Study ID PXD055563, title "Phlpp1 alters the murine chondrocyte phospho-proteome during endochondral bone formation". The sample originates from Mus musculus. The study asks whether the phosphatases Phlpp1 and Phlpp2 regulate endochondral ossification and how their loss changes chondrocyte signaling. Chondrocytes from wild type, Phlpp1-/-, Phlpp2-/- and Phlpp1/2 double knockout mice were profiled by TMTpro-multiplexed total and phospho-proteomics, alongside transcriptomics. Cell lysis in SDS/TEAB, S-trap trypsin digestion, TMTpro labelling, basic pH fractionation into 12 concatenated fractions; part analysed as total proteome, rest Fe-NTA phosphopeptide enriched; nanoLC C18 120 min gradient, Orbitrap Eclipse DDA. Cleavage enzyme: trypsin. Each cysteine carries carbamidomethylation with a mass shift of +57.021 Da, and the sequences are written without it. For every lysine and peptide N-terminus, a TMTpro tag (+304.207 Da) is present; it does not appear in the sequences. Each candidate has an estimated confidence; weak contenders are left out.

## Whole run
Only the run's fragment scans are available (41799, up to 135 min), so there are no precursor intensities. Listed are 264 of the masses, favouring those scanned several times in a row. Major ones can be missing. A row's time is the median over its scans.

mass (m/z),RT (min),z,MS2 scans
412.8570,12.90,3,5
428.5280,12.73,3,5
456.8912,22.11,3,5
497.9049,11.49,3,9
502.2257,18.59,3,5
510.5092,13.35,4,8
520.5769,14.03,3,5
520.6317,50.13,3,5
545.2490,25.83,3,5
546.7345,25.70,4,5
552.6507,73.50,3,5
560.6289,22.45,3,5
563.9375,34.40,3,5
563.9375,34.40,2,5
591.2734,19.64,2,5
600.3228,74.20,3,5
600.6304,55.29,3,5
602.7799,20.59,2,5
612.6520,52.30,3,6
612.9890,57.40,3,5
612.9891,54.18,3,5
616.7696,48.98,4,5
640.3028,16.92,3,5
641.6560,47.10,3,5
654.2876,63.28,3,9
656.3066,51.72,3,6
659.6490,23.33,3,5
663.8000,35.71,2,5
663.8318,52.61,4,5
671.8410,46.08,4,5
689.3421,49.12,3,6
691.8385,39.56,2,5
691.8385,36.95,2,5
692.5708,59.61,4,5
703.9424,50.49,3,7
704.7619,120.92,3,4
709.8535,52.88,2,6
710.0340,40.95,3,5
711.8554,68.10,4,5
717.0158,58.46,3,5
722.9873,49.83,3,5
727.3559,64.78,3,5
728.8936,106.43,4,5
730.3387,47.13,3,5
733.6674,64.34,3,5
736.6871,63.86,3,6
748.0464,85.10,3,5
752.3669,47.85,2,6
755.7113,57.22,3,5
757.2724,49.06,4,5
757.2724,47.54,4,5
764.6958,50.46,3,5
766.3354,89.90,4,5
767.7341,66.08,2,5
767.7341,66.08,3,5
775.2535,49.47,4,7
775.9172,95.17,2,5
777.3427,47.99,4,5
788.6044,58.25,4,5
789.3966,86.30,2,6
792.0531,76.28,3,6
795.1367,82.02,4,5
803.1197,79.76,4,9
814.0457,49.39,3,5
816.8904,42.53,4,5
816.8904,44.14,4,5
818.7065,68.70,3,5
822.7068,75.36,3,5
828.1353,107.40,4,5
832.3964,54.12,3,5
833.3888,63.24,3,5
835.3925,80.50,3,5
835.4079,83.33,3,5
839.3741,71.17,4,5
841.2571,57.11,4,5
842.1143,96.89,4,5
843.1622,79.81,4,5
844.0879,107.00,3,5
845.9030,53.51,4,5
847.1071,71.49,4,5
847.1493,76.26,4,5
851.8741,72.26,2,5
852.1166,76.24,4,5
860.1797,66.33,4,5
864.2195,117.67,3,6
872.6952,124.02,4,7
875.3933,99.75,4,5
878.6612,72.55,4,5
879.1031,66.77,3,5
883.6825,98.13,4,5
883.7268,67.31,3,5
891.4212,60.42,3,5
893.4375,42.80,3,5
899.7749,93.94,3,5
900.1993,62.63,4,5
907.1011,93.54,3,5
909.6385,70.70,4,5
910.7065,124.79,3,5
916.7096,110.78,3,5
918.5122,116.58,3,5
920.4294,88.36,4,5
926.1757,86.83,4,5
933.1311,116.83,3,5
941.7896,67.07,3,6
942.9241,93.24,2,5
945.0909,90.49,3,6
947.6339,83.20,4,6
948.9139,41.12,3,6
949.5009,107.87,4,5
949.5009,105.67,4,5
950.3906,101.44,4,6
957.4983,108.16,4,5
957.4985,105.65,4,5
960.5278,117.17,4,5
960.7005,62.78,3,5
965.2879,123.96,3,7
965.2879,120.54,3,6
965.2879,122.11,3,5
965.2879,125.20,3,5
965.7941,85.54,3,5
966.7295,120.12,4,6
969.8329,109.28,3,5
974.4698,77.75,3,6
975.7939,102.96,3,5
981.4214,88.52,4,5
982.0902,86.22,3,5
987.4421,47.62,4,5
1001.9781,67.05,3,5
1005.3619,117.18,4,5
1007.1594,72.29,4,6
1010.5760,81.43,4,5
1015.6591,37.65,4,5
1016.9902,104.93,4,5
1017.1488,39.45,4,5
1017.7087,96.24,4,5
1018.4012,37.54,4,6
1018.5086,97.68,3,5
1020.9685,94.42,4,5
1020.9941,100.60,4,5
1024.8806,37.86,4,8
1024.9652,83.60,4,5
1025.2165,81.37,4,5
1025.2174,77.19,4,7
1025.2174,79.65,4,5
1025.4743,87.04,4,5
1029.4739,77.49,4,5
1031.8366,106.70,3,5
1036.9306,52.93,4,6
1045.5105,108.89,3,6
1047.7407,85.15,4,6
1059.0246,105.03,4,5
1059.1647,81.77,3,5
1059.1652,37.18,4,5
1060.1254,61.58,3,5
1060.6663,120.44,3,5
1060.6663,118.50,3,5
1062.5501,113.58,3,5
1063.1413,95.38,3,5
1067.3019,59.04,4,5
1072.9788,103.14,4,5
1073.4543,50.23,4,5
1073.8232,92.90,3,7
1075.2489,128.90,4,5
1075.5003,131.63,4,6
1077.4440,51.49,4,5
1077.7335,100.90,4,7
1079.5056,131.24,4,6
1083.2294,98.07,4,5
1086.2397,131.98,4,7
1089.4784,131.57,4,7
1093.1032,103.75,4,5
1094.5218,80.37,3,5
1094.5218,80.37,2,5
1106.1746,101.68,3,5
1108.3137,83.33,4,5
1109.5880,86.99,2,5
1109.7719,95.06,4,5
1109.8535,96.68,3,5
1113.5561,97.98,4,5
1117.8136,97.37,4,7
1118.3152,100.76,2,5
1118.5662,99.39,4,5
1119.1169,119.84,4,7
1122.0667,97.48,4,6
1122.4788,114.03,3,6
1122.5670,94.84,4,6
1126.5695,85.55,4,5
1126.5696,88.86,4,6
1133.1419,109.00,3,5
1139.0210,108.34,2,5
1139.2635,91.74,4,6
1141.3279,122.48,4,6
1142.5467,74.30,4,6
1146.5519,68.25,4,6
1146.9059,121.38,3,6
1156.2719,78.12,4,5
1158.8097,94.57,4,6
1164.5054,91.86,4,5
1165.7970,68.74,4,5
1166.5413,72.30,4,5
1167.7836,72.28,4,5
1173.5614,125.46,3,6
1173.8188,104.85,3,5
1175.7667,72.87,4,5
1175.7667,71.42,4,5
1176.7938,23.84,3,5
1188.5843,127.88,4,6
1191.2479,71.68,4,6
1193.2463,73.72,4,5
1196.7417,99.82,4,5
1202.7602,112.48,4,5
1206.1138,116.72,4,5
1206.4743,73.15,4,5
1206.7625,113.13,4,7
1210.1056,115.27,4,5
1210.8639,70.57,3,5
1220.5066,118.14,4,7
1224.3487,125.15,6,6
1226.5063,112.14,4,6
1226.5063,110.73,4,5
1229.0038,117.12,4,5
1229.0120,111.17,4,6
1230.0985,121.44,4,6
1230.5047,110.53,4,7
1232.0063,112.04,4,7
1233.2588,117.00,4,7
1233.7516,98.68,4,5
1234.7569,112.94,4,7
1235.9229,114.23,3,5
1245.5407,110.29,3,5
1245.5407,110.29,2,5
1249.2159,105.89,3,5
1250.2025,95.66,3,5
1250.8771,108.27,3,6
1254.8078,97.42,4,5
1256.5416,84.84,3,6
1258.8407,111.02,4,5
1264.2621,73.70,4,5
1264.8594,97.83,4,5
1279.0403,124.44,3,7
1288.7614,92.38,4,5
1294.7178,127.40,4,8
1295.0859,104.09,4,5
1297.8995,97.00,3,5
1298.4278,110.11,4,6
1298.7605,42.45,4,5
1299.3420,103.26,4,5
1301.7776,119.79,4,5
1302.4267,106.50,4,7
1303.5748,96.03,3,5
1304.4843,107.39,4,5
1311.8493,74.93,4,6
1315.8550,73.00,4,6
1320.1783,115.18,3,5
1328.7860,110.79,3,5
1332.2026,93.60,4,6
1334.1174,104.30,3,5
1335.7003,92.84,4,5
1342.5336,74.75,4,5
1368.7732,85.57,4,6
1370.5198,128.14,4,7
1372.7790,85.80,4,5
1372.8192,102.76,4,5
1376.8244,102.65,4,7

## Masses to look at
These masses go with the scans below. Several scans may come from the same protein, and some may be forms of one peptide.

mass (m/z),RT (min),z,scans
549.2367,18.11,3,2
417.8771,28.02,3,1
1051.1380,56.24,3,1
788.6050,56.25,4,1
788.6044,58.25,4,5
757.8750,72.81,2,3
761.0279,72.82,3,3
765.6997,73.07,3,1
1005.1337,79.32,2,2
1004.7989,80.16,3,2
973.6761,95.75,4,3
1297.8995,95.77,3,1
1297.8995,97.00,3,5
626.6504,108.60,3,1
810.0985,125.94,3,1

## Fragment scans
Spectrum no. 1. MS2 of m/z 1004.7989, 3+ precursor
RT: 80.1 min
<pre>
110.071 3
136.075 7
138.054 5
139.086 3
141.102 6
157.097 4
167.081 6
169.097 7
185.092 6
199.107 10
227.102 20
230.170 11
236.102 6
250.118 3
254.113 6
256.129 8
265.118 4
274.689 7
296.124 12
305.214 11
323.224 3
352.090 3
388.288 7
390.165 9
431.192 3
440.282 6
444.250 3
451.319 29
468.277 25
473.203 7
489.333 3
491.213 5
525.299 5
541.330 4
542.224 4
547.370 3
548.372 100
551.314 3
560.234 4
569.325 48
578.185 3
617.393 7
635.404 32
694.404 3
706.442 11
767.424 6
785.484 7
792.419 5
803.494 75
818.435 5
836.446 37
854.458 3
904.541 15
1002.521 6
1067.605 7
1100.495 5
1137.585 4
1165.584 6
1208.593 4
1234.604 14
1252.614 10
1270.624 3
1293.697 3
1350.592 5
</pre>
Possible identities:
#1 YTPTS[Phospho]PSYSPSS[Phospho]PEYTPASPK (confidence 0.35)
#2 YTPTS[Phospho]PSYS[Phospho]PSSPEYTPASPK (confidence 0.15)
#3 YTPTSPS[Phospho]YSPSS[Phospho]PEYTPASPK (confidence 0.10)
#4 YTPTS[Phospho]PS[Phospho]YSPSSPEYTPASPK (confidence 0.10)
Source protein: DNA-directed RNA polymerase II subunit RPB1 (Polr2a, P08775), if the peptide is right
Identified fragments, assuming the first: 451.319 [y1] | 548.372 [y2] | 274.689 [y2^2] | 635.404 [y3] | 706.442 [y4] | 803.494 [y5] | 904.541 [y6] | 1067.605 [y7] | 1293.697 [y9] | 468.277 [b1] | 569.325 [b2] | 767.424 [b4] | 617.393 [y3-H2O] | 785.484 [y5-H2O] | 525.299 [y7-H2O^2] | 551.314 [b2-H2O] | 836.446 [b5-H3PO4] | 1100.495 [b7-H2O] | 1270.624 [b9-H3PO4] | 1350.592 [b9-H2O] | 440.282 [a1] | 541.330 [a2] | 141.102 [internal PA-CO] | 157.097 [internal PS-CO] | 167.081 [internal PS-H2O] | 169.097 [internal PA] | 185.092 [internal PS] | 199.107 [internal TP] | 227.102 [internal PE] | 256.129 [internal PAS] | 265.118 [internal YT] | 352.090 [internal S[Phospho]PS] | 390.165 [internal PEY] | 491.213 [internal PEYT] | 578.185 [internal PSS[Phospho]PE] | 136.075 [imm. Y] | 305.214 [intact tag]

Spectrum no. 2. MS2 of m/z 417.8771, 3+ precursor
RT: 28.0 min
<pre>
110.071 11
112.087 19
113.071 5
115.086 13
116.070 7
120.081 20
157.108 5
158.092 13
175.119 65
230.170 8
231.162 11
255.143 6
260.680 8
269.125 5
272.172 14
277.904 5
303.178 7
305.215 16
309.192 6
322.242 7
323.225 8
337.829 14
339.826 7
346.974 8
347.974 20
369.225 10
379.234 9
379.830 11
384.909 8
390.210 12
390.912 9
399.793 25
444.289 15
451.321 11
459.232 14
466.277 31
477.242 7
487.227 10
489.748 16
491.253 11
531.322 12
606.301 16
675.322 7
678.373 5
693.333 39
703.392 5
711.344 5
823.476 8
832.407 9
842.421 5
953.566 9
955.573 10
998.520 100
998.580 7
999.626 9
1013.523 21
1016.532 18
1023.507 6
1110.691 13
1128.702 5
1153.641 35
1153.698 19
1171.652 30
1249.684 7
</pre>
Possible identities:
#1 RS[Phospho]FSSQR (confidence 0.85)
Identified fragments: 175.119 [y1] | 303.178 [y2] | 390.210 [y3] | 477.242 [y4] | 231.162 [b1^2] | 157.108 [y1-H2O] | 158.092 [y1-NH3] | 459.232 [y4-H2O] | 606.301 [y5-H2O] | 693.333 [y6-H3PO4] | 112.087 [imm. R-NH3] | 120.081 [imm. F] | 305.215 [intact tag]

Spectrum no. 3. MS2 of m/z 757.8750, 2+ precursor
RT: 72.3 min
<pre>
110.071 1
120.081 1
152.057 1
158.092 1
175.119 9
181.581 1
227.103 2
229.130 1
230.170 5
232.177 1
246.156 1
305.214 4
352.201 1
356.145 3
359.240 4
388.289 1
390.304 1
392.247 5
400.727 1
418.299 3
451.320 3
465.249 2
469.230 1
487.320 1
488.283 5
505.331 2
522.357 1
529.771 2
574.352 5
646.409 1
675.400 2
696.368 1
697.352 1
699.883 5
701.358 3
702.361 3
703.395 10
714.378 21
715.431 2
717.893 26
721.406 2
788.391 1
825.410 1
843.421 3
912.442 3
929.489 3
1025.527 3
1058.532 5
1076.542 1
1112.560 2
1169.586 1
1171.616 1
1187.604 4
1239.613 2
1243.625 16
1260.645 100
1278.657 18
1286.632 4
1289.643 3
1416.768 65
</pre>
Possible identities:
#1 SLS[Phospho]EPEELAR (confidence 0.99)
Source protein: Protein FAM53A (Fam53a, E9PV82)
Identified fragments: 175.119 [y1] | 246.156 [y2] | 359.240 [y3] | 488.283 [y4] | 714.378 [y6] | 843.421 [y7] | 392.247 [b1] | 505.331 [b2] | 158.092 [y1-NH3] | 229.130 [y2-NH3] | 696.368 [y6-H2O] | 697.352 [y6-NH3] | 825.410 [y7-H2O] | 912.442 [y8-H3PO4] | 1025.527 [y9-H3PO4] | 487.320 [b2-H2O] | 574.352 [b3-H3PO4] | 703.395 [b4-H3PO4] | 929.489 [b6-H3PO4] | 1058.532 [b7-H3PO4] | 1171.616 [b8-H3PO4] | 356.145 [internal EPE] | 469.230 [internal PEEL] | 305.214 [intact tag]

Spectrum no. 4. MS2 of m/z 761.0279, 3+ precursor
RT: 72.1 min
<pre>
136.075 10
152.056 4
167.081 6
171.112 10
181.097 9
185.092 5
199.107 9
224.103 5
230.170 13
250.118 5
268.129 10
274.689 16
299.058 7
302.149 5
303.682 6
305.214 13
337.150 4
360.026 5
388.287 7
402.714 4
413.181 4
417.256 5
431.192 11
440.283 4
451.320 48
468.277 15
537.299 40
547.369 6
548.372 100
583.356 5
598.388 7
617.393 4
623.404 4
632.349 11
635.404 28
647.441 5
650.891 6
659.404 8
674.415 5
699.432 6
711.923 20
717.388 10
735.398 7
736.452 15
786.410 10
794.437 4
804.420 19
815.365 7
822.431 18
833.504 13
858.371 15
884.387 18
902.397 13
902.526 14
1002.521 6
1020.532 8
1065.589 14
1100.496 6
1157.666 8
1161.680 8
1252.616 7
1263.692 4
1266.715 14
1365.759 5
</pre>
Possible identities:
#1 YS[Phospho]PTSPTYS[Phospho]PTSPK (confidence 0.98)
Source protein: DNA-directed RNA polymerase II subunit RPB1 (Polr2a, P08775)
Identified fragments: 451.320 [y1] | 548.372 [y2] | 274.689 [y2^2] | 635.404 [y3] | 736.452 [y4] | 833.504 [y5] | 417.256 [y5^2] | 468.277 [b1] | 617.393 [y3-H2O] | 902.526 [y6-H3PO4] | 1065.589 [y7-H3PO4] | 1263.692 [y9-H3PO4] | 632.349 [y9-H3PO4^2] | 537.299 [b2-H3PO4] | 735.398 [b4-H3PO4] | 815.365 [b4-H2O] | 822.431 [b5-H3PO4] | 902.397 [b5-H2O] | 1020.532 [b7-H3PO4] | 1100.496 [b7-H2O] | 440.283 [a1] | 167.081 [internal SP-H2O] | 171.112 [internal PT-CO] | 181.097 [internal PT-H2O] | 185.092 [internal SP] | 199.107 [internal PT] | 136.075 [imm. Y] | 305.214 [intact tag]

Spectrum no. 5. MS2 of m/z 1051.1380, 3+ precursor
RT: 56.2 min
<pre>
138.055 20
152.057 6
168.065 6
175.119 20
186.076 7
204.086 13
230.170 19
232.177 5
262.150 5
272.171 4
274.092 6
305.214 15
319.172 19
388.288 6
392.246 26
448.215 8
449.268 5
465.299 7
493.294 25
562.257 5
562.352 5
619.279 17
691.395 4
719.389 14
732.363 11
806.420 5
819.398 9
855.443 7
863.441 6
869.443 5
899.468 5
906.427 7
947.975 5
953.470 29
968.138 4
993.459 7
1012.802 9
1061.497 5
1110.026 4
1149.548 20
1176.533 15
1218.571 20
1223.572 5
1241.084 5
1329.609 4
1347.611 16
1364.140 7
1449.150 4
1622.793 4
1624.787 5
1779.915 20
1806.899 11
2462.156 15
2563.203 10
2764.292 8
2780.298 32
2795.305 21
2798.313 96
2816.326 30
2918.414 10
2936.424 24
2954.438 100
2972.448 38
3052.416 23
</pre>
Possible identities:
#1 STPESGES[Phospho]DKES[Phospho]VGSSSLGNEGSR (confidence 0.99)
Source protein: OTU domain-containing protein 7B (Otud7b, B2RUR8)
Identified fragments: 175.119 [y1] | 262.150 [y2] | 319.172 [y3] | 448.215 [y4] | 562.257 [y5] | 619.279 [y6] | 732.363 [y7] | 819.398 [y8] | 906.427 [y9] | 993.459 [y10] | 1149.548 [y12] | 392.246 [b1] | 493.294 [b2] | 719.389 [b4] | 806.420 [b5] | 863.441 [b6] | 1218.571 [y13-H3PO4] | 1347.611 [y14-H3PO4] | 1779.915 [y15-H3PO4] | 947.975 [y16-H3PO4^2] | 1061.497 [b8-H3PO4] | 1176.533 [b9-H3PO4] | 869.443 [b11-H3PO4^2] | 465.299 [a2] | 562.352 [a3] | 691.395 [a4] | 305.214 [intact tag]

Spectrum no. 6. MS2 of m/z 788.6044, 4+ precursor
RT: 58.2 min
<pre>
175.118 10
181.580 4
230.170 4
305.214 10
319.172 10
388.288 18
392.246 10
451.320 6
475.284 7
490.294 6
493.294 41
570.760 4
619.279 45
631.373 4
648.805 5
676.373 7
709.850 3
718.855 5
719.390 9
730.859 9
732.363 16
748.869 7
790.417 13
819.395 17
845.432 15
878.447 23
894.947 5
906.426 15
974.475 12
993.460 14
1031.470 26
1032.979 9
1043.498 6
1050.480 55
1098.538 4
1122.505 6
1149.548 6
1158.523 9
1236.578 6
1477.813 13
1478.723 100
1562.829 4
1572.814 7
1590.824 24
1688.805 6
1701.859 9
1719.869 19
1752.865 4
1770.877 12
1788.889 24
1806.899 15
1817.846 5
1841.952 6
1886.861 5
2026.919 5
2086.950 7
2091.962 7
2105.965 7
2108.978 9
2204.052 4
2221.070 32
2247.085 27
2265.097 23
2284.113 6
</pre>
The same neutral mass as scan 5, at another charge, but 2 min later. A modification may sit on another residue here, which would move the fragments between the two sites. The peaks in common include scan 5's y1, y3, y6, y7, y8, y9, y10 and y12.
Possible identities:
#1 STPES[Phospho]GES[Phospho]DKESVGSSSLGNEGSR (confidence 0.98)
Source protein: OTU domain-containing protein 7B (Otud7b, B2RUR8)
Identified fragments: 175.118 [y1] | 319.172 [y3] | 619.279 [y6] | 732.363 [y7] | 819.395 [y8] | 906.426 [y9] | 993.460 [y10] | 1050.480 [y11] | 1149.548 [y12] | 1236.578 [y13] | 392.246 [b1] | 493.294 [b2] | 719.390 [b4] | 1031.470 [y17-H2O^2] | 475.284 [b2-H2O] | 845.432 [b6-H3PO4] | 974.475 [b7-H3PO4] | 1688.805 [b10-H3PO4] | 1817.846 [b11-H3PO4] | 305.214 [intact tag]

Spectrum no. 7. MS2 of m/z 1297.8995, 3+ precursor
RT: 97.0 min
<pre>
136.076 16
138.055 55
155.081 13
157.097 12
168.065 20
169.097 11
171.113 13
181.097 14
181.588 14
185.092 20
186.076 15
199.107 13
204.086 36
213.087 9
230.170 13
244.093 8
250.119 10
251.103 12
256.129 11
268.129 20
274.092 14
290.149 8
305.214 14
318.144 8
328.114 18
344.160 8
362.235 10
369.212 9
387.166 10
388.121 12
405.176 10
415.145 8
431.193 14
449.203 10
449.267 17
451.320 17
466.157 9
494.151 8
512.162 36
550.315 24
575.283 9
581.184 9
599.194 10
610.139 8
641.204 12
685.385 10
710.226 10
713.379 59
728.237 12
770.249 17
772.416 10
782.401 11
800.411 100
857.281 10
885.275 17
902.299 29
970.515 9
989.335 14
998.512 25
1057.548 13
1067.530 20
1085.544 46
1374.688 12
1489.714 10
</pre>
Possible identities:
#1 GSTYSPTSPGYSPTSPTYSLTSPAIS[Phospho]PDDSDEEN (confidence 0.35)
#2 GSTYSPTSPGYSPTSPTYSLTSPAISPDDS[Phospho]DEEN (confidence 0.35)
#3 GSTYSPTSPGYSPTSPTYSLTS[Phospho]PAISPDDSDEEN (confidence 0.05)
#4 GSTYSPTSPGYSPTS[Phospho]PTYSLTSPAISPDDSDEEN (confidence 0.05)
Source protein: DNA-directed RNA polymerase II subunit RPB1 (Polr2a, P08775)
Identified fragments, assuming the first: 362.235 [b1] | 449.267 [b2] | 550.315 [b3] | 713.379 [b4] | 800.411 [b5] | 998.512 [b7] | 1085.544 [b8] | 1489.714 [b12] | 244.093 [y2-H2O] | 902.299 [y8-H2O] | 989.335 [y9-H3PO4] | 782.401 [b5-H2O] | 1067.530 [b8-H2O] | 685.385 [a4] | 772.416 [a5] | 970.515 [a7] | 1057.548 [a8] | 256.129 [internal SPA] | 318.144 [internal PGY] | 328.114 [internal PDD] | 369.212 [internal SPAI] | 405.176 [internal SPGY] | 415.145 [internal PDDS] | 449.203 [internal TYSP] | 136.076 [imm. Y] | 305.214 [intact tag]

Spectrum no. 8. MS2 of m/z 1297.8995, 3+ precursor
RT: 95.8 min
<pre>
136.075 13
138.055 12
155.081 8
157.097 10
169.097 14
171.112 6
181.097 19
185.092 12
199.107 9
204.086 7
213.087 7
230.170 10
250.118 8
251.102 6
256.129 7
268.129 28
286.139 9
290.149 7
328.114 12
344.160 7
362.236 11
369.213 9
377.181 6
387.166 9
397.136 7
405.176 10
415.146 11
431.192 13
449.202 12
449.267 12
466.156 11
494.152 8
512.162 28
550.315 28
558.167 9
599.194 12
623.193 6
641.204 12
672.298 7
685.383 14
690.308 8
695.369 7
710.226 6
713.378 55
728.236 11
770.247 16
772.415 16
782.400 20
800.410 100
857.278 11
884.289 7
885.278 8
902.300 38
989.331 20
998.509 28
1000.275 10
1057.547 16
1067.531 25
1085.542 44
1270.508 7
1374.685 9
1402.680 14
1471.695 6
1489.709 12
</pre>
Possible identities:
#1 GSTYSPTSPGYSPTSPTYSLTSPAISPDDS[Phospho]DEEN (confidence 0.85)
Source protein: DNA-directed RNA polymerase II subunit RPB1 (Polr2a, P08775)
Identified fragments: 1000.275 [y8] | 362.236 [b1] | 449.267 [b2] | 550.315 [b3] | 713.378 [b4] | 800.410 [b5] | 998.509 [b7] | 1085.542 [b8] | 1402.680 [b11] | 1489.709 [b12] | 902.300 [y8-H3PO4] | 989.331 [y9-H3PO4] | 1270.508 [y12-H3PO4] | 695.369 [b4-H2O] | 782.400 [b5-H2O] | 1067.531 [b8-H2O] | 1471.695 [b12-H2O] | 685.383 [a4] | 772.415 [a5] | 1057.547 [a8] | 1374.685 [a11] | 155.081 [internal PG] | 157.097 [internal SP-CO] | 169.097 [internal PA] | 171.112 [internal PT-CO] | 181.097 [internal PT-H2O] | 185.092 [internal SP] | 199.107 [internal PT] | 213.087 [internal PD] | 251.102 [internal YS] | 256.129 [internal SPA] | 268.129 [internal SPT-H2O] | 286.139 [internal SPT] | 328.114 [internal PDD] | 369.213 [internal SPAI] | 405.176 [internal SPGY] | 415.146 [internal SPDD] | 449.202 [internal TYSP] | 136.075 [imm. Y]

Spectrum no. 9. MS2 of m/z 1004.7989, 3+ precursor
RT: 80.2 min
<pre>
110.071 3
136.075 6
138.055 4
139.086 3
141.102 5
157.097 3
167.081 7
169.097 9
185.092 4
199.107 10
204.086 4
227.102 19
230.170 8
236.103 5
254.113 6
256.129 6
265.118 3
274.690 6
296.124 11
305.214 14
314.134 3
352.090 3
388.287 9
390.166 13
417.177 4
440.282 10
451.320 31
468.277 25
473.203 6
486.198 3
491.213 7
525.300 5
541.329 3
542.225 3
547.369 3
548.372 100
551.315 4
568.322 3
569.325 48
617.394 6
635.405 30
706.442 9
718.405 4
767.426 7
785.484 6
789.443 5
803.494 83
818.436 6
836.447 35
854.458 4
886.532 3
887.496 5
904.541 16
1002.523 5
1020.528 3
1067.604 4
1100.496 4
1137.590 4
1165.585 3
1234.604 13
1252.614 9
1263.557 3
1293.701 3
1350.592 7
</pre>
Possible identities:
#1 YTPTS[Phospho]PSYS[Phospho]PSSPEYTPASPK (confidence 0.45)
#2 YTPTS[Phospho]PSYSPSS[Phospho]PEYTPASPK (confidence 0.10)
#3 YTPTSPS[Phospho]YS[Phospho]PSSPEYTPASPK (confidence 0.10)
#4 YTPTS[Phospho]PS[Phospho]YSPSSPEYTPASPK (confidence 0.05)
Source protein: DNA-directed RNA polymerase II subunit RPB1 (Polr2a, P08775), if the peptide is right
Identified fragments, assuming the first: 451.320 [y1] | 548.372 [y2] | 274.690 [y2^2] | 635.405 [y3] | 706.442 [y4] | 803.494 [y5] | 904.541 [y6] | 1067.604 [y7] | 1293.701 [y9] | 468.277 [b1] | 569.325 [b2] | 767.426 [b4] | 617.394 [y3-H2O] | 785.484 [y5-H2O] | 886.532 [y6-H2O] | 525.300 [y7-H2O^2] | 551.315 [b2-H2O] | 836.447 [b5-H3PO4] | 1020.528 [b7-H3PO4] | 1100.496 [b7-H2O] | 1263.557 [b8-H2O] | 1350.592 [b9-H3PO4] | 440.282 [a1] | 541.329 [a2] | 141.102 [internal PA-CO] | 157.097 [internal PS-CO] | 167.081 [internal PS-H2O] | 169.097 [internal PA] | 185.092 [internal PS] | 199.107 [internal TP] | 227.102 [internal PE] | 256.129 [internal PAS] | 265.118 [internal YT] | 296.124 [internal SPE-H2O] | 314.134 [internal SPE] | 352.090 [internal S[Phospho]PS] | 390.166 [internal PEY] | 491.213 [internal PEYT] | 136.075 [imm. Y] | 305.214 [intact tag]

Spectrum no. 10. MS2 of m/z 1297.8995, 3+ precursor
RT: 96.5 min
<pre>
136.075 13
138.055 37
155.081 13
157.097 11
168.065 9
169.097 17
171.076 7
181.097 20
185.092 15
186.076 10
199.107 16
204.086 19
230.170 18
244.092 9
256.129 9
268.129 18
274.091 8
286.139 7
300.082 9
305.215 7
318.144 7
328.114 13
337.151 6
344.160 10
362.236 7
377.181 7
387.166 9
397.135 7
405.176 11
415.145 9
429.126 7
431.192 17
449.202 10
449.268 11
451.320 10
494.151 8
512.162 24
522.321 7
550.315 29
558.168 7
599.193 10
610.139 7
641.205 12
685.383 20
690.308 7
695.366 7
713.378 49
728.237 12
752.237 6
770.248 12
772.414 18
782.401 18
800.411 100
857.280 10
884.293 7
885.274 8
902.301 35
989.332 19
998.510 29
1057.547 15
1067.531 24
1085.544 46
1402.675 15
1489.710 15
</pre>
The same precursor as scan 8. Recurring here: scan 8's b2, b3, b4, b5, b7, b8, b11 and b12.
Possible identities:
#1 GSTYSPTSPGYSPTSPTYSLTSPAISPDDS[Phospho]DEEN (confidence 0.60)
#2 GSTYSPTSPGYSPTSPTYSLTSPAIS[Phospho]PDDSDEEN (confidence 0.20)
Source protein: DNA-directed RNA polymerase II subunit RPB1 (Polr2a, P08775), if the peptide is right
Identified fragments, assuming the first: 362.236 [b1] | 449.268 [b2] | 550.315 [b3] | 713.378 [b4] | 800.411 [b5] | 998.510 [b7] | 1085.544 [b8] | 1402.675 [b11] | 1489.710 [b12] | 244.092 [y2-H2O] | 902.301 [y8-H3PO4] | 989.332 [y9-H3PO4] | 695.366 [b4-H2O] | 782.401 [b5-H2O] | 1067.531 [b8-H2O] | 522.321 [a3] | 685.383 [a4] | 772.414 [a5] | 1057.547 [a8] | 155.081 [internal PG] | 157.097 [internal SP-CO] | 169.097 [internal PA] | 181.097 [internal PT-H2O] | 185.092 [internal SP] | 199.107 [internal PT] | 256.129 [internal SPA] | 268.129 [internal SPT-H2O] | 286.139 [internal SPT] | 318.144 [internal PGY] | 328.114 [internal PDD] | 405.176 [internal SPGY] | 415.145 [internal SPDD] | 449.202 [internal TYSP] | 610.139 [internal PDDS[Phospho]D] | 136.075 [imm. Y] | 305.215 [intact tag]

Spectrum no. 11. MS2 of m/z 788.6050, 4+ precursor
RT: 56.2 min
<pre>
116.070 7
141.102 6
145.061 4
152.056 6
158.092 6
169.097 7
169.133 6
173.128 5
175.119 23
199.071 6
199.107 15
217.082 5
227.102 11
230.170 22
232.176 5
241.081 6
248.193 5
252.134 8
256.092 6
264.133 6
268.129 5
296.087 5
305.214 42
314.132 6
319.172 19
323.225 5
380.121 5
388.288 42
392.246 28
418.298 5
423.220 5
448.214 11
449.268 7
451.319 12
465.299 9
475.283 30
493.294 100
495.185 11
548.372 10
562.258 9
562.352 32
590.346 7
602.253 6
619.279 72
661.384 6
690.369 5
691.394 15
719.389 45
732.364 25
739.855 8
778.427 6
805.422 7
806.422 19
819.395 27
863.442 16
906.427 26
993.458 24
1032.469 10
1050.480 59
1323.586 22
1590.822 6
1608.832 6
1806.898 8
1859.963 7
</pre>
Same neutral mass as scan 5, in a different charge state and at about the same time. Shared peaks include scan 5's y3, y4, y5, y6, y7, y8, y9 and y10.
Possible identities:
#1 STPESGES[Phospho]DKES[Phospho]VGSSSLGNEGSR (confidence 0.98)
Source protein: OTU domain-containing protein 7B (Otud7b, B2RUR8)
Identified fragments: 175.119 [y1] | 319.172 [y3] | 448.214 [y4] | 562.258 [y5] | 619.279 [y6] | 732.364 [y7] | 819.395 [y8] | 906.427 [y9] | 993.458 [y10] | 1050.480 [y11] | 392.246 [b1] | 493.294 [b2] | 590.346 [b3] | 719.389 [b4] | 806.422 [b5] | 863.442 [b6] | 158.092 [y1-NH3] | 602.253 [y6-NH3] | 1032.469 [y11-H2O] | 475.283 [b2-H2O] | 1608.832 [b10-H3PO4] | 465.299 [a2] | 562.352 [a3] | 691.394 [a4] | 778.427 [a5] | 145.061 [internal SG] | 199.071 [internal ES-H2O] | 199.107 [internal TP] | 217.082 [internal ES] | 227.102 [internal PE] | 314.132 [internal PES] | 305.214 [intact tag]

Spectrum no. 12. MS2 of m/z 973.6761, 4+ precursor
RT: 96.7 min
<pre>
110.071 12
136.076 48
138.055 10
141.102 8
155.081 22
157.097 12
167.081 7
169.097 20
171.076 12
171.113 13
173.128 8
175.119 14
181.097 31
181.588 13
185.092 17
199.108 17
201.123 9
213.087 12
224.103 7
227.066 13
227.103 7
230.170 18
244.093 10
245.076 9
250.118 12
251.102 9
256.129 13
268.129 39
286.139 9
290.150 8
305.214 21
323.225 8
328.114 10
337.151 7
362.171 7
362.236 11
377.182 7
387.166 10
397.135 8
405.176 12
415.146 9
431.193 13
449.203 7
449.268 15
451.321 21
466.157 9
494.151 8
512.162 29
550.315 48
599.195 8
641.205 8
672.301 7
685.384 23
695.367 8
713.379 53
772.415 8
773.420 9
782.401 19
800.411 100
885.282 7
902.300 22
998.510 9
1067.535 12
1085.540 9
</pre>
Possible identities:
#1 GSTYSPTSPGYSPTSPTYSLTSPAISPDDS[Phospho]DEEN (confidence 0.20)
#2 GSTYSPTSPGYSPTSPTYSLTSPAIS[Phospho]PDDSDEEN (confidence 0.15)
#3 GSTYSPTSPGYS[Phospho]PTSPTYSLTSPAISPDDSDEEN (confidence 0.05)
#4 GSTYSPTSPGYSPTS[Phospho]PTYSLTSPAISPDDSDEEN (confidence 0.05)
Source protein: DNA-directed RNA polymerase II subunit RPB1 (Polr2a, P08775), if the peptide is right
Identified fragments, assuming the first: 362.236 [b1] | 449.268 [b2] | 550.315 [b3] | 713.379 [b4] | 800.411 [b5] | 998.510 [b7] | 1085.540 [b8] | 244.093 [y2-H2O] | 245.076 [y2-NH3] | 902.300 [y8-H3PO4] | 695.367 [b4-H2O] | 782.401 [b5-H2O] | 1067.535 [b8-H2O] | 685.384 [a4] | 772.415 [a5] | 256.129 [internal SPA] | 268.129 [internal SPT-H2O] | 286.139 [internal SPT] | 328.114 [internal PDD] | 362.171 [internal PTY] | 405.176 [internal SPGY] | 415.146 [internal SPDD] | 449.203 [internal TYSP] | 136.076 [imm. Y] | 305.214 [intact tag]

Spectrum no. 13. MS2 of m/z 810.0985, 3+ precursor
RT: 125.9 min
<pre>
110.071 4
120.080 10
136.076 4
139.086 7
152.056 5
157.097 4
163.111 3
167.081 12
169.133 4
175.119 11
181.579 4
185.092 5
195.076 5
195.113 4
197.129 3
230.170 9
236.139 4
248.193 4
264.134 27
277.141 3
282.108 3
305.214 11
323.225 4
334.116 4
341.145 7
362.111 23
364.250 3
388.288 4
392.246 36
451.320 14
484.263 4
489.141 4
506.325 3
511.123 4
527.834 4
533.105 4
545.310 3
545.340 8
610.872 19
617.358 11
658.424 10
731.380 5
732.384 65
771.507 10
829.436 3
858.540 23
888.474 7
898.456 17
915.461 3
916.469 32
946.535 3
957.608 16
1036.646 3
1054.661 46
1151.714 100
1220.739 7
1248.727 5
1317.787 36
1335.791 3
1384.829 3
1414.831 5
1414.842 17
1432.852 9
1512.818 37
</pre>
Possible identities:
#1 SPQDPSPPS[Phospho]PPVSLISALVR (confidence 0.98)
Source protein: Nuclear receptor subfamily 4 group A member 2 (Nr4a2, Q06219)
Identified fragments: 175.119 [y1] | 545.340 [y5] | 658.424 [y6] | 771.507 [y7] | 858.540 [y8] | 957.608 [y9] | 1054.661 [y10] | 527.834 [y10^2] | 1151.714 [y11] | 1512.818 [y14] | 392.246 [b1] | 617.358 [b3] | 732.384 [b4] | 829.436 [b5] | 916.469 [b6] | 1036.646 [y10-H2O] | 1220.739 [y12-H3PO4] | 610.872 [y12-H3PO4^2] | 1317.787 [y13-H3PO4] | 1414.842 [y14-H3PO4] | 898.456 [b6-H2O] | 364.250 [a1] | 888.474 [a6] | 157.097 [internal PS-CO] | 167.081 [internal PS-H2O] | 169.133 [internal PV-CO] | 185.092 [internal PS] | 195.113 [internal PP] | 197.129 [internal PV] | 341.145 [internal PQD] | 362.111 [internal PPS[Phospho]] | 305.214 [intact tag]

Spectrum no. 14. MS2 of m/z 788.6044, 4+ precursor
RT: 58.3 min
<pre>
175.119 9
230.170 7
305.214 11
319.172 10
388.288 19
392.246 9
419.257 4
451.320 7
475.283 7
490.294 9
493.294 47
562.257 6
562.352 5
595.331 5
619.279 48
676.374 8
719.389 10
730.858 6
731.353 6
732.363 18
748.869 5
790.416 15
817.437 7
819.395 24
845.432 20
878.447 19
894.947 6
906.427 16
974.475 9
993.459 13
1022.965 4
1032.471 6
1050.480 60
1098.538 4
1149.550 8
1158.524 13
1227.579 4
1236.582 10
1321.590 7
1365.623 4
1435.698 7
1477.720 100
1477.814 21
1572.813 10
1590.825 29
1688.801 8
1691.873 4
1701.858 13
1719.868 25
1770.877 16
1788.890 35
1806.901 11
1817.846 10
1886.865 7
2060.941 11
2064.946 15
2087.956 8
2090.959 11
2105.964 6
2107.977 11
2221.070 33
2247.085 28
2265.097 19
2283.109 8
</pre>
Same precursor as scan 6 and at about the same time. Shared peaks include that scan's y6, y7, y8, y9, y10, y11, y12 and y13.
Possible identities:
#1 STPES[Phospho]GES[Phospho]DKESVGSSSLGNEGSR (confidence 0.99)
Source protein: OTU domain-containing protein 7B (Otud7b, B2RUR8)
Identified fragments: 175.119 [y1] | 319.172 [y3] | 562.257 [y5] | 619.279 [y6] | 732.363 [y7] | 819.395 [y8] | 906.427 [y9] | 993.459 [y10] | 1050.480 [y11] | 1149.550 [y12] | 1236.582 [y13] | 1365.623 [y14] | 392.246 [b1] | 493.294 [b2] | 719.389 [b4] | 1032.471 [y11-H2O] | 475.283 [b2-H2O] | 845.432 [b6-H3PO4] | 974.475 [b7-H3PO4] | 1688.801 [b10-H3PO4] | 1817.846 [b11-H3PO4] | 562.352 [a3] | 305.214 [intact tag]

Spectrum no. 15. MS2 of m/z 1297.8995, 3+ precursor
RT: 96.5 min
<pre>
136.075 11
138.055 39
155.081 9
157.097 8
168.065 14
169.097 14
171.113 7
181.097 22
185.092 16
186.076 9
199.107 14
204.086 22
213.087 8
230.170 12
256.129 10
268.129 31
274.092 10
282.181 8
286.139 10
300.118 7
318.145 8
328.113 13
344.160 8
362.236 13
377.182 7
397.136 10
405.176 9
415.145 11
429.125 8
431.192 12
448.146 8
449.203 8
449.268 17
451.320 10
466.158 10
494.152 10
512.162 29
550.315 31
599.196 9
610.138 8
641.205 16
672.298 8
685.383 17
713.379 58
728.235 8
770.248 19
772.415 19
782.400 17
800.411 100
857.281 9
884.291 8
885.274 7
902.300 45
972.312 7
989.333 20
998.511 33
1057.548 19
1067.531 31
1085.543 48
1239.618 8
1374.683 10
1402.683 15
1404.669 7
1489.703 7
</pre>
Same precursor as scan 8. The peaks in common include scan 8's b2, b3, b4, b5, b7, b8, b11 and b12.
Possible identities:
#1 GSTYSPTSPGYSPTSPTYSLTSPAISPDDS[Phospho]DEEN (confidence 0.60)
#2 GSTYSPTSPGYSPTSPTYSLTSPAIS[Phospho]PDDSDEEN (confidence 0.20)
Source protein: DNA-directed RNA polymerase II subunit RPB1 (Polr2a, P08775), if the peptide is right
Identified fragments, assuming the first: 362.236 [b1] | 449.268 [b2] | 550.315 [b3] | 713.379 [b4] | 800.411 [b5] | 998.511 [b7] | 1085.543 [b8] | 1239.618 [b10] | 1402.683 [b11] | 1489.703 [b12] | 902.300 [y8-H3PO4] | 989.333 [y9-H3PO4] | 782.400 [b5-H2O] | 1067.531 [b8-H2O] | 685.383 [a4] | 772.415 [a5] | 1057.548 [a8] | 1374.683 [a11] | 155.081 [internal PG] | 157.097 [internal SP-CO] | 169.097 [internal PA] | 171.113 [internal PT-CO] | 181.097 [internal PT-H2O] | 185.092 [internal SP] | 199.107 [internal PT] | 213.087 [internal PD] | 256.129 [internal SPA] | 268.129 [internal SPT-H2O] | 282.181 [internal PAI] | 286.139 [internal SPT] | 300.118 [internal SPD] | 318.145 [internal PGY] | 328.113 [internal PDD] | 405.176 [internal SPGY] | 415.145 [internal SPDD] | 449.203 [internal TYSP] | 610.138 [internal PDDS[Phospho]D] | 136.075 [imm. Y]

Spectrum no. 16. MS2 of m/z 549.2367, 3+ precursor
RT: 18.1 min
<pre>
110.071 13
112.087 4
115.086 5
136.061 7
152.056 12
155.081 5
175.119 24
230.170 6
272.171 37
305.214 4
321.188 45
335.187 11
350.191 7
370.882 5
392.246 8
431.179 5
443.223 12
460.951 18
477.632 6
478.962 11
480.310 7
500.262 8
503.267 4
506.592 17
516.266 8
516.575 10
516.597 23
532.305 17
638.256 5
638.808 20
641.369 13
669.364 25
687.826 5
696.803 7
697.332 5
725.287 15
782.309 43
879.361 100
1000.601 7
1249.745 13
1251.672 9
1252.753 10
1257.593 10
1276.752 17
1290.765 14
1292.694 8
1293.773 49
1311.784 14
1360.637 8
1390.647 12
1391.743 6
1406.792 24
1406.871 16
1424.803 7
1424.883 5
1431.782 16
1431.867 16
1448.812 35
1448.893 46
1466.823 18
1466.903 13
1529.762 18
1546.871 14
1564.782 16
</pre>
Possible identities:
#1 SAS[Phospho]HPGSCSSER (confidence 0.98)
Source protein: Pleckstrin homology domain-containing family A member 3 (Plekha3, Q9ERS4)
Identified fragments: 175.119 [y1] | 638.256 [y5] | 725.287 [y6] | 782.309 [y7] | 879.361 [y8] | 392.246 [b1] | 431.179 [y8-H2O^2] | 532.305 [b3-H3PO4] | 669.364 [b4-H3PO4] | 335.187 [b4-H3PO4^2] | 516.575 [parent-H3PO4^3] | 110.071 [imm. H] | 112.087 [imm. R-NH3] | 305.214 [intact tag]

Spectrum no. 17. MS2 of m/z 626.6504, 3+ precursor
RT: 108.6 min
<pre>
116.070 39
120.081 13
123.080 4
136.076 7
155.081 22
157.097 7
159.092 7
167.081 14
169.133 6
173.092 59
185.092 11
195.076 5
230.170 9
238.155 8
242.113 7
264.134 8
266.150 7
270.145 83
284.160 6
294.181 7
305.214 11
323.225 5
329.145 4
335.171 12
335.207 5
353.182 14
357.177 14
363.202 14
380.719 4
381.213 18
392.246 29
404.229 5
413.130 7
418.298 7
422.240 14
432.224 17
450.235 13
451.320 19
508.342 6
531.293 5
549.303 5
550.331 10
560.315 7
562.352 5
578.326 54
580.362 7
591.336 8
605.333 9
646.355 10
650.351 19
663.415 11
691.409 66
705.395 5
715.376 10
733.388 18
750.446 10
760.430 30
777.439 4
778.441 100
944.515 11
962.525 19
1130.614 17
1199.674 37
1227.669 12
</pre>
Possible identities:
#1 SWLSPSVS[Phospho]PPVSPGP (confidence 0.98)
Source protein: Cyanocobalamin reductase / alkylcobalamin dealkylase (Mmachc, Q9CZD0)
Identified fragments: 116.070 [y1] | 173.092 [y2] | 270.145 [y3] | 357.177 [y4] | 650.351 [y7] | 392.246 [b1] | 578.326 [b2] | 691.409 [b3] | 778.441 [b4] | 962.525 [b6] | 155.081 [y2-H2O] | 560.315 [b2-H2O] | 760.430 [b4-H2O] | 944.515 [b6-H2O] | 1130.614 [b8-H3PO4] | 1227.669 [b9-H3PO4] | 550.331 [a2] | 663.415 [a3] | 750.446 [a4] | 157.097 [internal SP-CO] | 167.081 [internal SP-H2O] | 185.092 [internal SP] | 242.113 [internal SPG] | 266.150 [internal PSV-H2O] | 284.160 [internal PSV] | 294.181 [internal PPV] | 381.213 [internal PPVS] | 159.092 [imm. W] | 305.214 [intact tag]

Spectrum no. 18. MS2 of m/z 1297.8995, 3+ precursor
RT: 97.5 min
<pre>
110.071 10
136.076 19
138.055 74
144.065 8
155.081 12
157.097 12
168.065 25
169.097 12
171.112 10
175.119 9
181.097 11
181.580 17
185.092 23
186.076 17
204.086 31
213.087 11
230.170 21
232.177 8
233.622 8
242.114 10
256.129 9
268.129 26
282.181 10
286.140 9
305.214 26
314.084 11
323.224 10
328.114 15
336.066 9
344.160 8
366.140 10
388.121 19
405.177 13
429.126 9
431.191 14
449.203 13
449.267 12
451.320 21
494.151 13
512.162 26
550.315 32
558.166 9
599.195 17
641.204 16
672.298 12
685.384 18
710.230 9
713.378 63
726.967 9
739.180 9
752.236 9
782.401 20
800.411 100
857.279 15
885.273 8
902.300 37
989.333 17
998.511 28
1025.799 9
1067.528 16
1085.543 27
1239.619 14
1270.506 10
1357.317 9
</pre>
Same precursor as scan 8, but 2 min later. Shared peaks include scan 8's b2, b3, b4, b5, b7 and b8.
Possible identities:
#1 GSTYSPTSPGYSPTSPTYSLTSPAISPDDS[Phospho]DEEN (confidence 0.65)
#2 GSTYSPTSPGYSPTSPTYSLTSPAIS[Phospho]PDDSDEEN (confidence 0.20)
Source protein: DNA-directed RNA polymerase II subunit RPB1 (Polr2a, P08775), if the peptide is right
Identified fragments, assuming the first: 449.267 [b2] | 550.315 [b3] | 713.378 [b4] | 800.411 [b5] | 998.511 [b7] | 1085.543 [b8] | 1239.619 [b10] | 902.300 [y8-H3PO4] | 989.333 [y9-H3PO4] | 1270.506 [y12-H3PO4] | 782.401 [b5-H2O] | 1067.528 [b8-H2O] | 685.384 [a4] | 242.114 [internal SPG] | 256.129 [internal SPA] | 268.129 [internal SPT-H2O] | 282.181 [internal PAI] | 286.140 [internal SPT] | 328.114 [internal PDD] | 405.177 [internal SPGY] | 449.203 [internal TYSP] | 739.180 [internal PDDS[Phospho]DE] | 136.076 [imm. Y] | 305.214 [intact tag]

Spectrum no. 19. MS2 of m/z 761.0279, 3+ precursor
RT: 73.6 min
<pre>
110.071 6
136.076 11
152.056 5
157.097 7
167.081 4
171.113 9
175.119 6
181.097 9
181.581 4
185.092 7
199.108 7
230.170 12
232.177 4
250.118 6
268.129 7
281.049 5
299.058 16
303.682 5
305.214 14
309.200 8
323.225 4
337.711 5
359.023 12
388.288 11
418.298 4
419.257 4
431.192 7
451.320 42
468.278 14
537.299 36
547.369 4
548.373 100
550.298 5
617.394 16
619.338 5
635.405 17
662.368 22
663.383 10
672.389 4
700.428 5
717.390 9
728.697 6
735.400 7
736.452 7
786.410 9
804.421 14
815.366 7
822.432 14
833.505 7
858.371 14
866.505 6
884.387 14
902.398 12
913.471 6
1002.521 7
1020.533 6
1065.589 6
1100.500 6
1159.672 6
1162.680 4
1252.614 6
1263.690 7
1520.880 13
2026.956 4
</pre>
The same precursor as scan 4. Shared peaks include that scan's b1, y1, y2, y3, y4 and y5.
Possible identities:
#1 YS[Phospho]PTSPTYS[Phospho]PTSPK (confidence 0.98)
Source protein: DNA-directed RNA polymerase II subunit RPB1 (Polr2a, P08775)
Identified fragments: 451.320 [y1] | 548.373 [y2] | 635.405 [y3] | 736.452 [y4] | 833.505 [y5] | 468.278 [b1] | 617.394 [y3-H2O] | 309.200 [y3-H2O^2] | 1065.589 [y7-H3PO4] | 1263.690 [y9-H3PO4] | 537.299 [b2-H3PO4] | 735.400 [b4-H3PO4] | 815.366 [b4-H2O] | 822.432 [b5-H3PO4] | 902.398 [b5-H2O] | 1020.533 [b7-H3PO4] | 1100.500 [b7-H2O] | 157.097 [internal SP-CO] | 167.081 [internal SP-H2O] | 171.113 [internal PT-CO] | 181.097 [internal PT-H2O] | 185.092 [internal SP] | 199.108 [internal PT] | 136.076 [imm. Y] | 305.214 [intact tag]

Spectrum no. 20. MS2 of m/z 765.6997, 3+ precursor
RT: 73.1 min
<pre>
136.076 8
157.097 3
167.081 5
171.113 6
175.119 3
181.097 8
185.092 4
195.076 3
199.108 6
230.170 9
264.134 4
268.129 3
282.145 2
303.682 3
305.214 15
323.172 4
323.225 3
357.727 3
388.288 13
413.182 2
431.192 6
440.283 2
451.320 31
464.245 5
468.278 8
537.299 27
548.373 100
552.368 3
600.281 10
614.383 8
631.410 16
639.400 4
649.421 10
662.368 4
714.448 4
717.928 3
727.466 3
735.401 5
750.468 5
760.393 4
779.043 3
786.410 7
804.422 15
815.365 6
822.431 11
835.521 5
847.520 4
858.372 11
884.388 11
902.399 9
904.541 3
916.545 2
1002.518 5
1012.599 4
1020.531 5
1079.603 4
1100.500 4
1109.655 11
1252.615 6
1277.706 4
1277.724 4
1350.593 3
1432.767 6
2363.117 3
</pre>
Possible identities:
#1 YS[Phospho]PTSPTYS[Phospho]PTTPK (confidence 0.98)
Source protein: DNA-directed RNA polymerase II subunit RPB1 (Polr2a, P08775)
Identified fragments: 451.320 [y1] | 548.373 [y2] | 649.421 [y3] | 750.468 [y4] | 847.520 [y5] | 468.278 [b1] | 631.410 [y3-H2O] | 916.545 [y6-H3PO4] | 1079.603 [y7-H3PO4] | 1277.706 [y9-H3PO4] | 537.299 [b2-H3PO4] | 735.401 [b4-H3PO4] | 815.365 [b4-H2O] | 822.431 [b5-H3PO4] | 902.399 [b5-H2O] | 1020.531 [b7-H3PO4] | 1100.500 [b7-H2O] | 1350.593 [b9-H3PO4] | 440.283 [a1] | 157.097 [internal SP-CO] | 167.081 [internal SP-H2O] | 171.113 [internal PT-CO] | 181.097 [internal PT-H2O] | 185.092 [internal SP] | 199.108 [internal PT] | 136.076 [imm. Y] | 305.214 [intact tag]

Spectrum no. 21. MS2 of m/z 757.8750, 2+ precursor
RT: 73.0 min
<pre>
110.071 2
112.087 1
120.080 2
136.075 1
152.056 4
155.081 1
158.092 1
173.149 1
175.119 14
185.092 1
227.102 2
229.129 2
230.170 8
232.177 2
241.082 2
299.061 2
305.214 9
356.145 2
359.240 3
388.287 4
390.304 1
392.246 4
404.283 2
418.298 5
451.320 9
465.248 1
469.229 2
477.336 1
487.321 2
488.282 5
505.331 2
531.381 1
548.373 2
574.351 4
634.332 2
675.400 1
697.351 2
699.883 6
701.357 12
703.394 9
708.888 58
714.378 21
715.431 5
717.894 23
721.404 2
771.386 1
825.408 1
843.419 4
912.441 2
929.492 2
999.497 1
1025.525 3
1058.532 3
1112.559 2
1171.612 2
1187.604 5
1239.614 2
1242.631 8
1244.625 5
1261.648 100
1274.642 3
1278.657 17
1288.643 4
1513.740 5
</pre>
The same precursor as scan 3. The peaks in common include that scan's b1, b2, y1, y3, y4, y6 and y7.
Possible identities:
#1 SLS[Phospho]EPEELAR (confidence 0.99)
Source protein: Protein FAM53A (Fam53a, E9PV82)
Identified fragments: 175.119 [y1] | 359.240 [y3] | 488.282 [y4] | 714.378 [y6] | 843.419 [y7] | 392.246 [b1] | 505.331 [b2] | 158.092 [y1-NH3] | 229.129 [y2-NH3] | 697.351 [y6-NH3] | 825.408 [y7-H2O] | 912.441 [y8-H3PO4] | 1025.525 [y9-H3PO4] | 487.321 [b2-H2O] | 574.351 [b3-H3PO4] | 703.394 [b4-H3PO4] | 929.492 [b6-H3PO4] | 1058.532 [b7-H3PO4] | 1171.612 [b8-H3PO4] | 477.336 [a2] | 708.888 [parent-H3PO4^2] | 356.145 [internal EPE] | 469.229 [internal PEEL] | 112.087 [imm. R-NH3] | 305.214 [intact tag]

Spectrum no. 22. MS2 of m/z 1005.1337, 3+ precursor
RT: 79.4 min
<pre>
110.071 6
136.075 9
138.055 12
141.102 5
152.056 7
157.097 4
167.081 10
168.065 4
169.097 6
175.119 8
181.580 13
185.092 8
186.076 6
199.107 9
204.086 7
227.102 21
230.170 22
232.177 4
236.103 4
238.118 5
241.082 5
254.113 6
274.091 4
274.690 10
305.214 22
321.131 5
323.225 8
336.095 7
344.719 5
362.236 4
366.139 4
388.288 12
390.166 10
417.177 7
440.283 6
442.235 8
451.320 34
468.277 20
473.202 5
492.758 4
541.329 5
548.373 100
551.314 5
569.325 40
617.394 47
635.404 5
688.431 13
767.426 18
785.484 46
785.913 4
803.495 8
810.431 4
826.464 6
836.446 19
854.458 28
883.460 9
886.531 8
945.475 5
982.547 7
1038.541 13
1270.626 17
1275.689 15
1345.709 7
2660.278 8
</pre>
Possible identities:
#1 YTPTSPSYS[Phospho]PSSPEYTPAS[Phospho]PK at M+1 (confidence 0.70)
#2 YTPTSPSYSPSS[Phospho]PEYTPAS[Phospho]PK at M+1 (confidence 0.25)
#3 YTPTSPSYSPS[Phospho]SPEYTPAS[Phospho]PK at M+1 (confidence 0.05)
Source protein: DNA-directed RNA polymerase II subunit RPB1 (Polr2a, P08775)
Identified fragments, assuming the first: 451.320 [y1] | 548.373 [y2] | 274.690 [y2^2] | 883.460 [y5] | 442.235 [y5^2] | 492.758 [y6^2] | 468.277 [b1] | 569.325 [b2] | 767.426 [b4] | 854.458 [b5] | 1038.541 [b7] | 617.394 [y3-H3PO4] | 688.431 [y4-H3PO4] | 344.719 [y4-H3PO4^2] | 785.484 [y5-H3PO4] | 886.531 [y6-H3PO4] | 1275.689 [y9-H3PO4] | 551.314 [b2-H2O] | 836.446 [b5-H2O] | 1270.626 [b9-H3PO4] | 440.283 [a1] | 541.329 [a2] | 826.464 [a5] | 141.102 [internal PA-CO] | 157.097 [internal SP-CO] | 167.081 [internal SP-H2O] | 169.097 [internal PA] | 185.092 [internal SP] | 199.107 [internal TP] | 227.102 [internal PE] | 336.095 [internal PAS[Phospho]] | 390.166 [internal PEY] | 136.075 [imm. Y] | 305.214 [intact tag]

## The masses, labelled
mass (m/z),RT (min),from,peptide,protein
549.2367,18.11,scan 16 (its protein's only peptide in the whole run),SAS[Phospho]HPGSCSSER,Plekha3 (rests on one peptide)
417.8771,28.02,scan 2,RS[Phospho]FSSQR,-
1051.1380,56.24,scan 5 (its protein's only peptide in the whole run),STPESGES[Phospho]DKES[Phospho]VGSSSLGNEGSR,Otud7b (rests on one peptide)
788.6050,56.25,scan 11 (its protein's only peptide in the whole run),STPESGES[Phospho]DKES[Phospho]VGSSSLGNEGSR,Otud7b (rests on one peptide)
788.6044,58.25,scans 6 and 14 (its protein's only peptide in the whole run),STPES[Phospho]GES[Phospho]DKESVGSSSLGNEGSR,Otud7b (rests on one peptide)
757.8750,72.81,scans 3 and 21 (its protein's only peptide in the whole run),SLS[Phospho]EPEELAR,Fam53a (rests on one peptide)
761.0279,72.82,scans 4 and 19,YS[Phospho]PTSPTYS[Phospho]PTSPK,Polr2a
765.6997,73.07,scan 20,YS[Phospho]PTSPTYS[Phospho]PTTPK,Polr2a
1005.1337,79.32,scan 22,YTPTSPSYS[Phospho]PSSPEYTPAS[Phospho]PK at M+1 (site uncertain),Polr2a
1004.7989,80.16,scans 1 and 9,YTPTS[Phospho]PSYS[Phospho]PSSPEYTPASPK (only a guess),"Polr2a, if the peptide is right"
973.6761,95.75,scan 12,GSTYSPTSPGYSPTSPTYSLTSPAISPDDS[Phospho]DEEN (only a guess),"Polr2a, if the peptide is right"
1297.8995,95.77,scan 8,GSTYSPTSPGYSPTSPTYSLTSPAISPDDS[Phospho]DEEN,Polr2a
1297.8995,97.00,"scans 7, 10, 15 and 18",GSTYSPTSPGYSPTSPTYSLTSPAISPDDS[Phospho]DEEN (uncertain),"Polr2a, if the peptide is right"
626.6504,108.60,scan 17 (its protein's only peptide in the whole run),SWLSPSVS[Phospho]PPVSPGP,Mmachc (rests on one peptide)
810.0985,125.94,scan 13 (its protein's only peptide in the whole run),SPQDPSPPS[Phospho]PPVSLISALVR,Nr4a2 (rests on one peptide)

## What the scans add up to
- Scans 4, 7, 8, 19, 20 and 22: 4 peptides of DNA-directed RNA polymerase II subunit RPB1 (Polr2a, P08775). These scans cover residues 1839-1859, 1874-1887, 1909-1922 and 1937-1970 of its 1970 residues. Scans 1, 9, 10, 12, 15 and 18 may belong here too.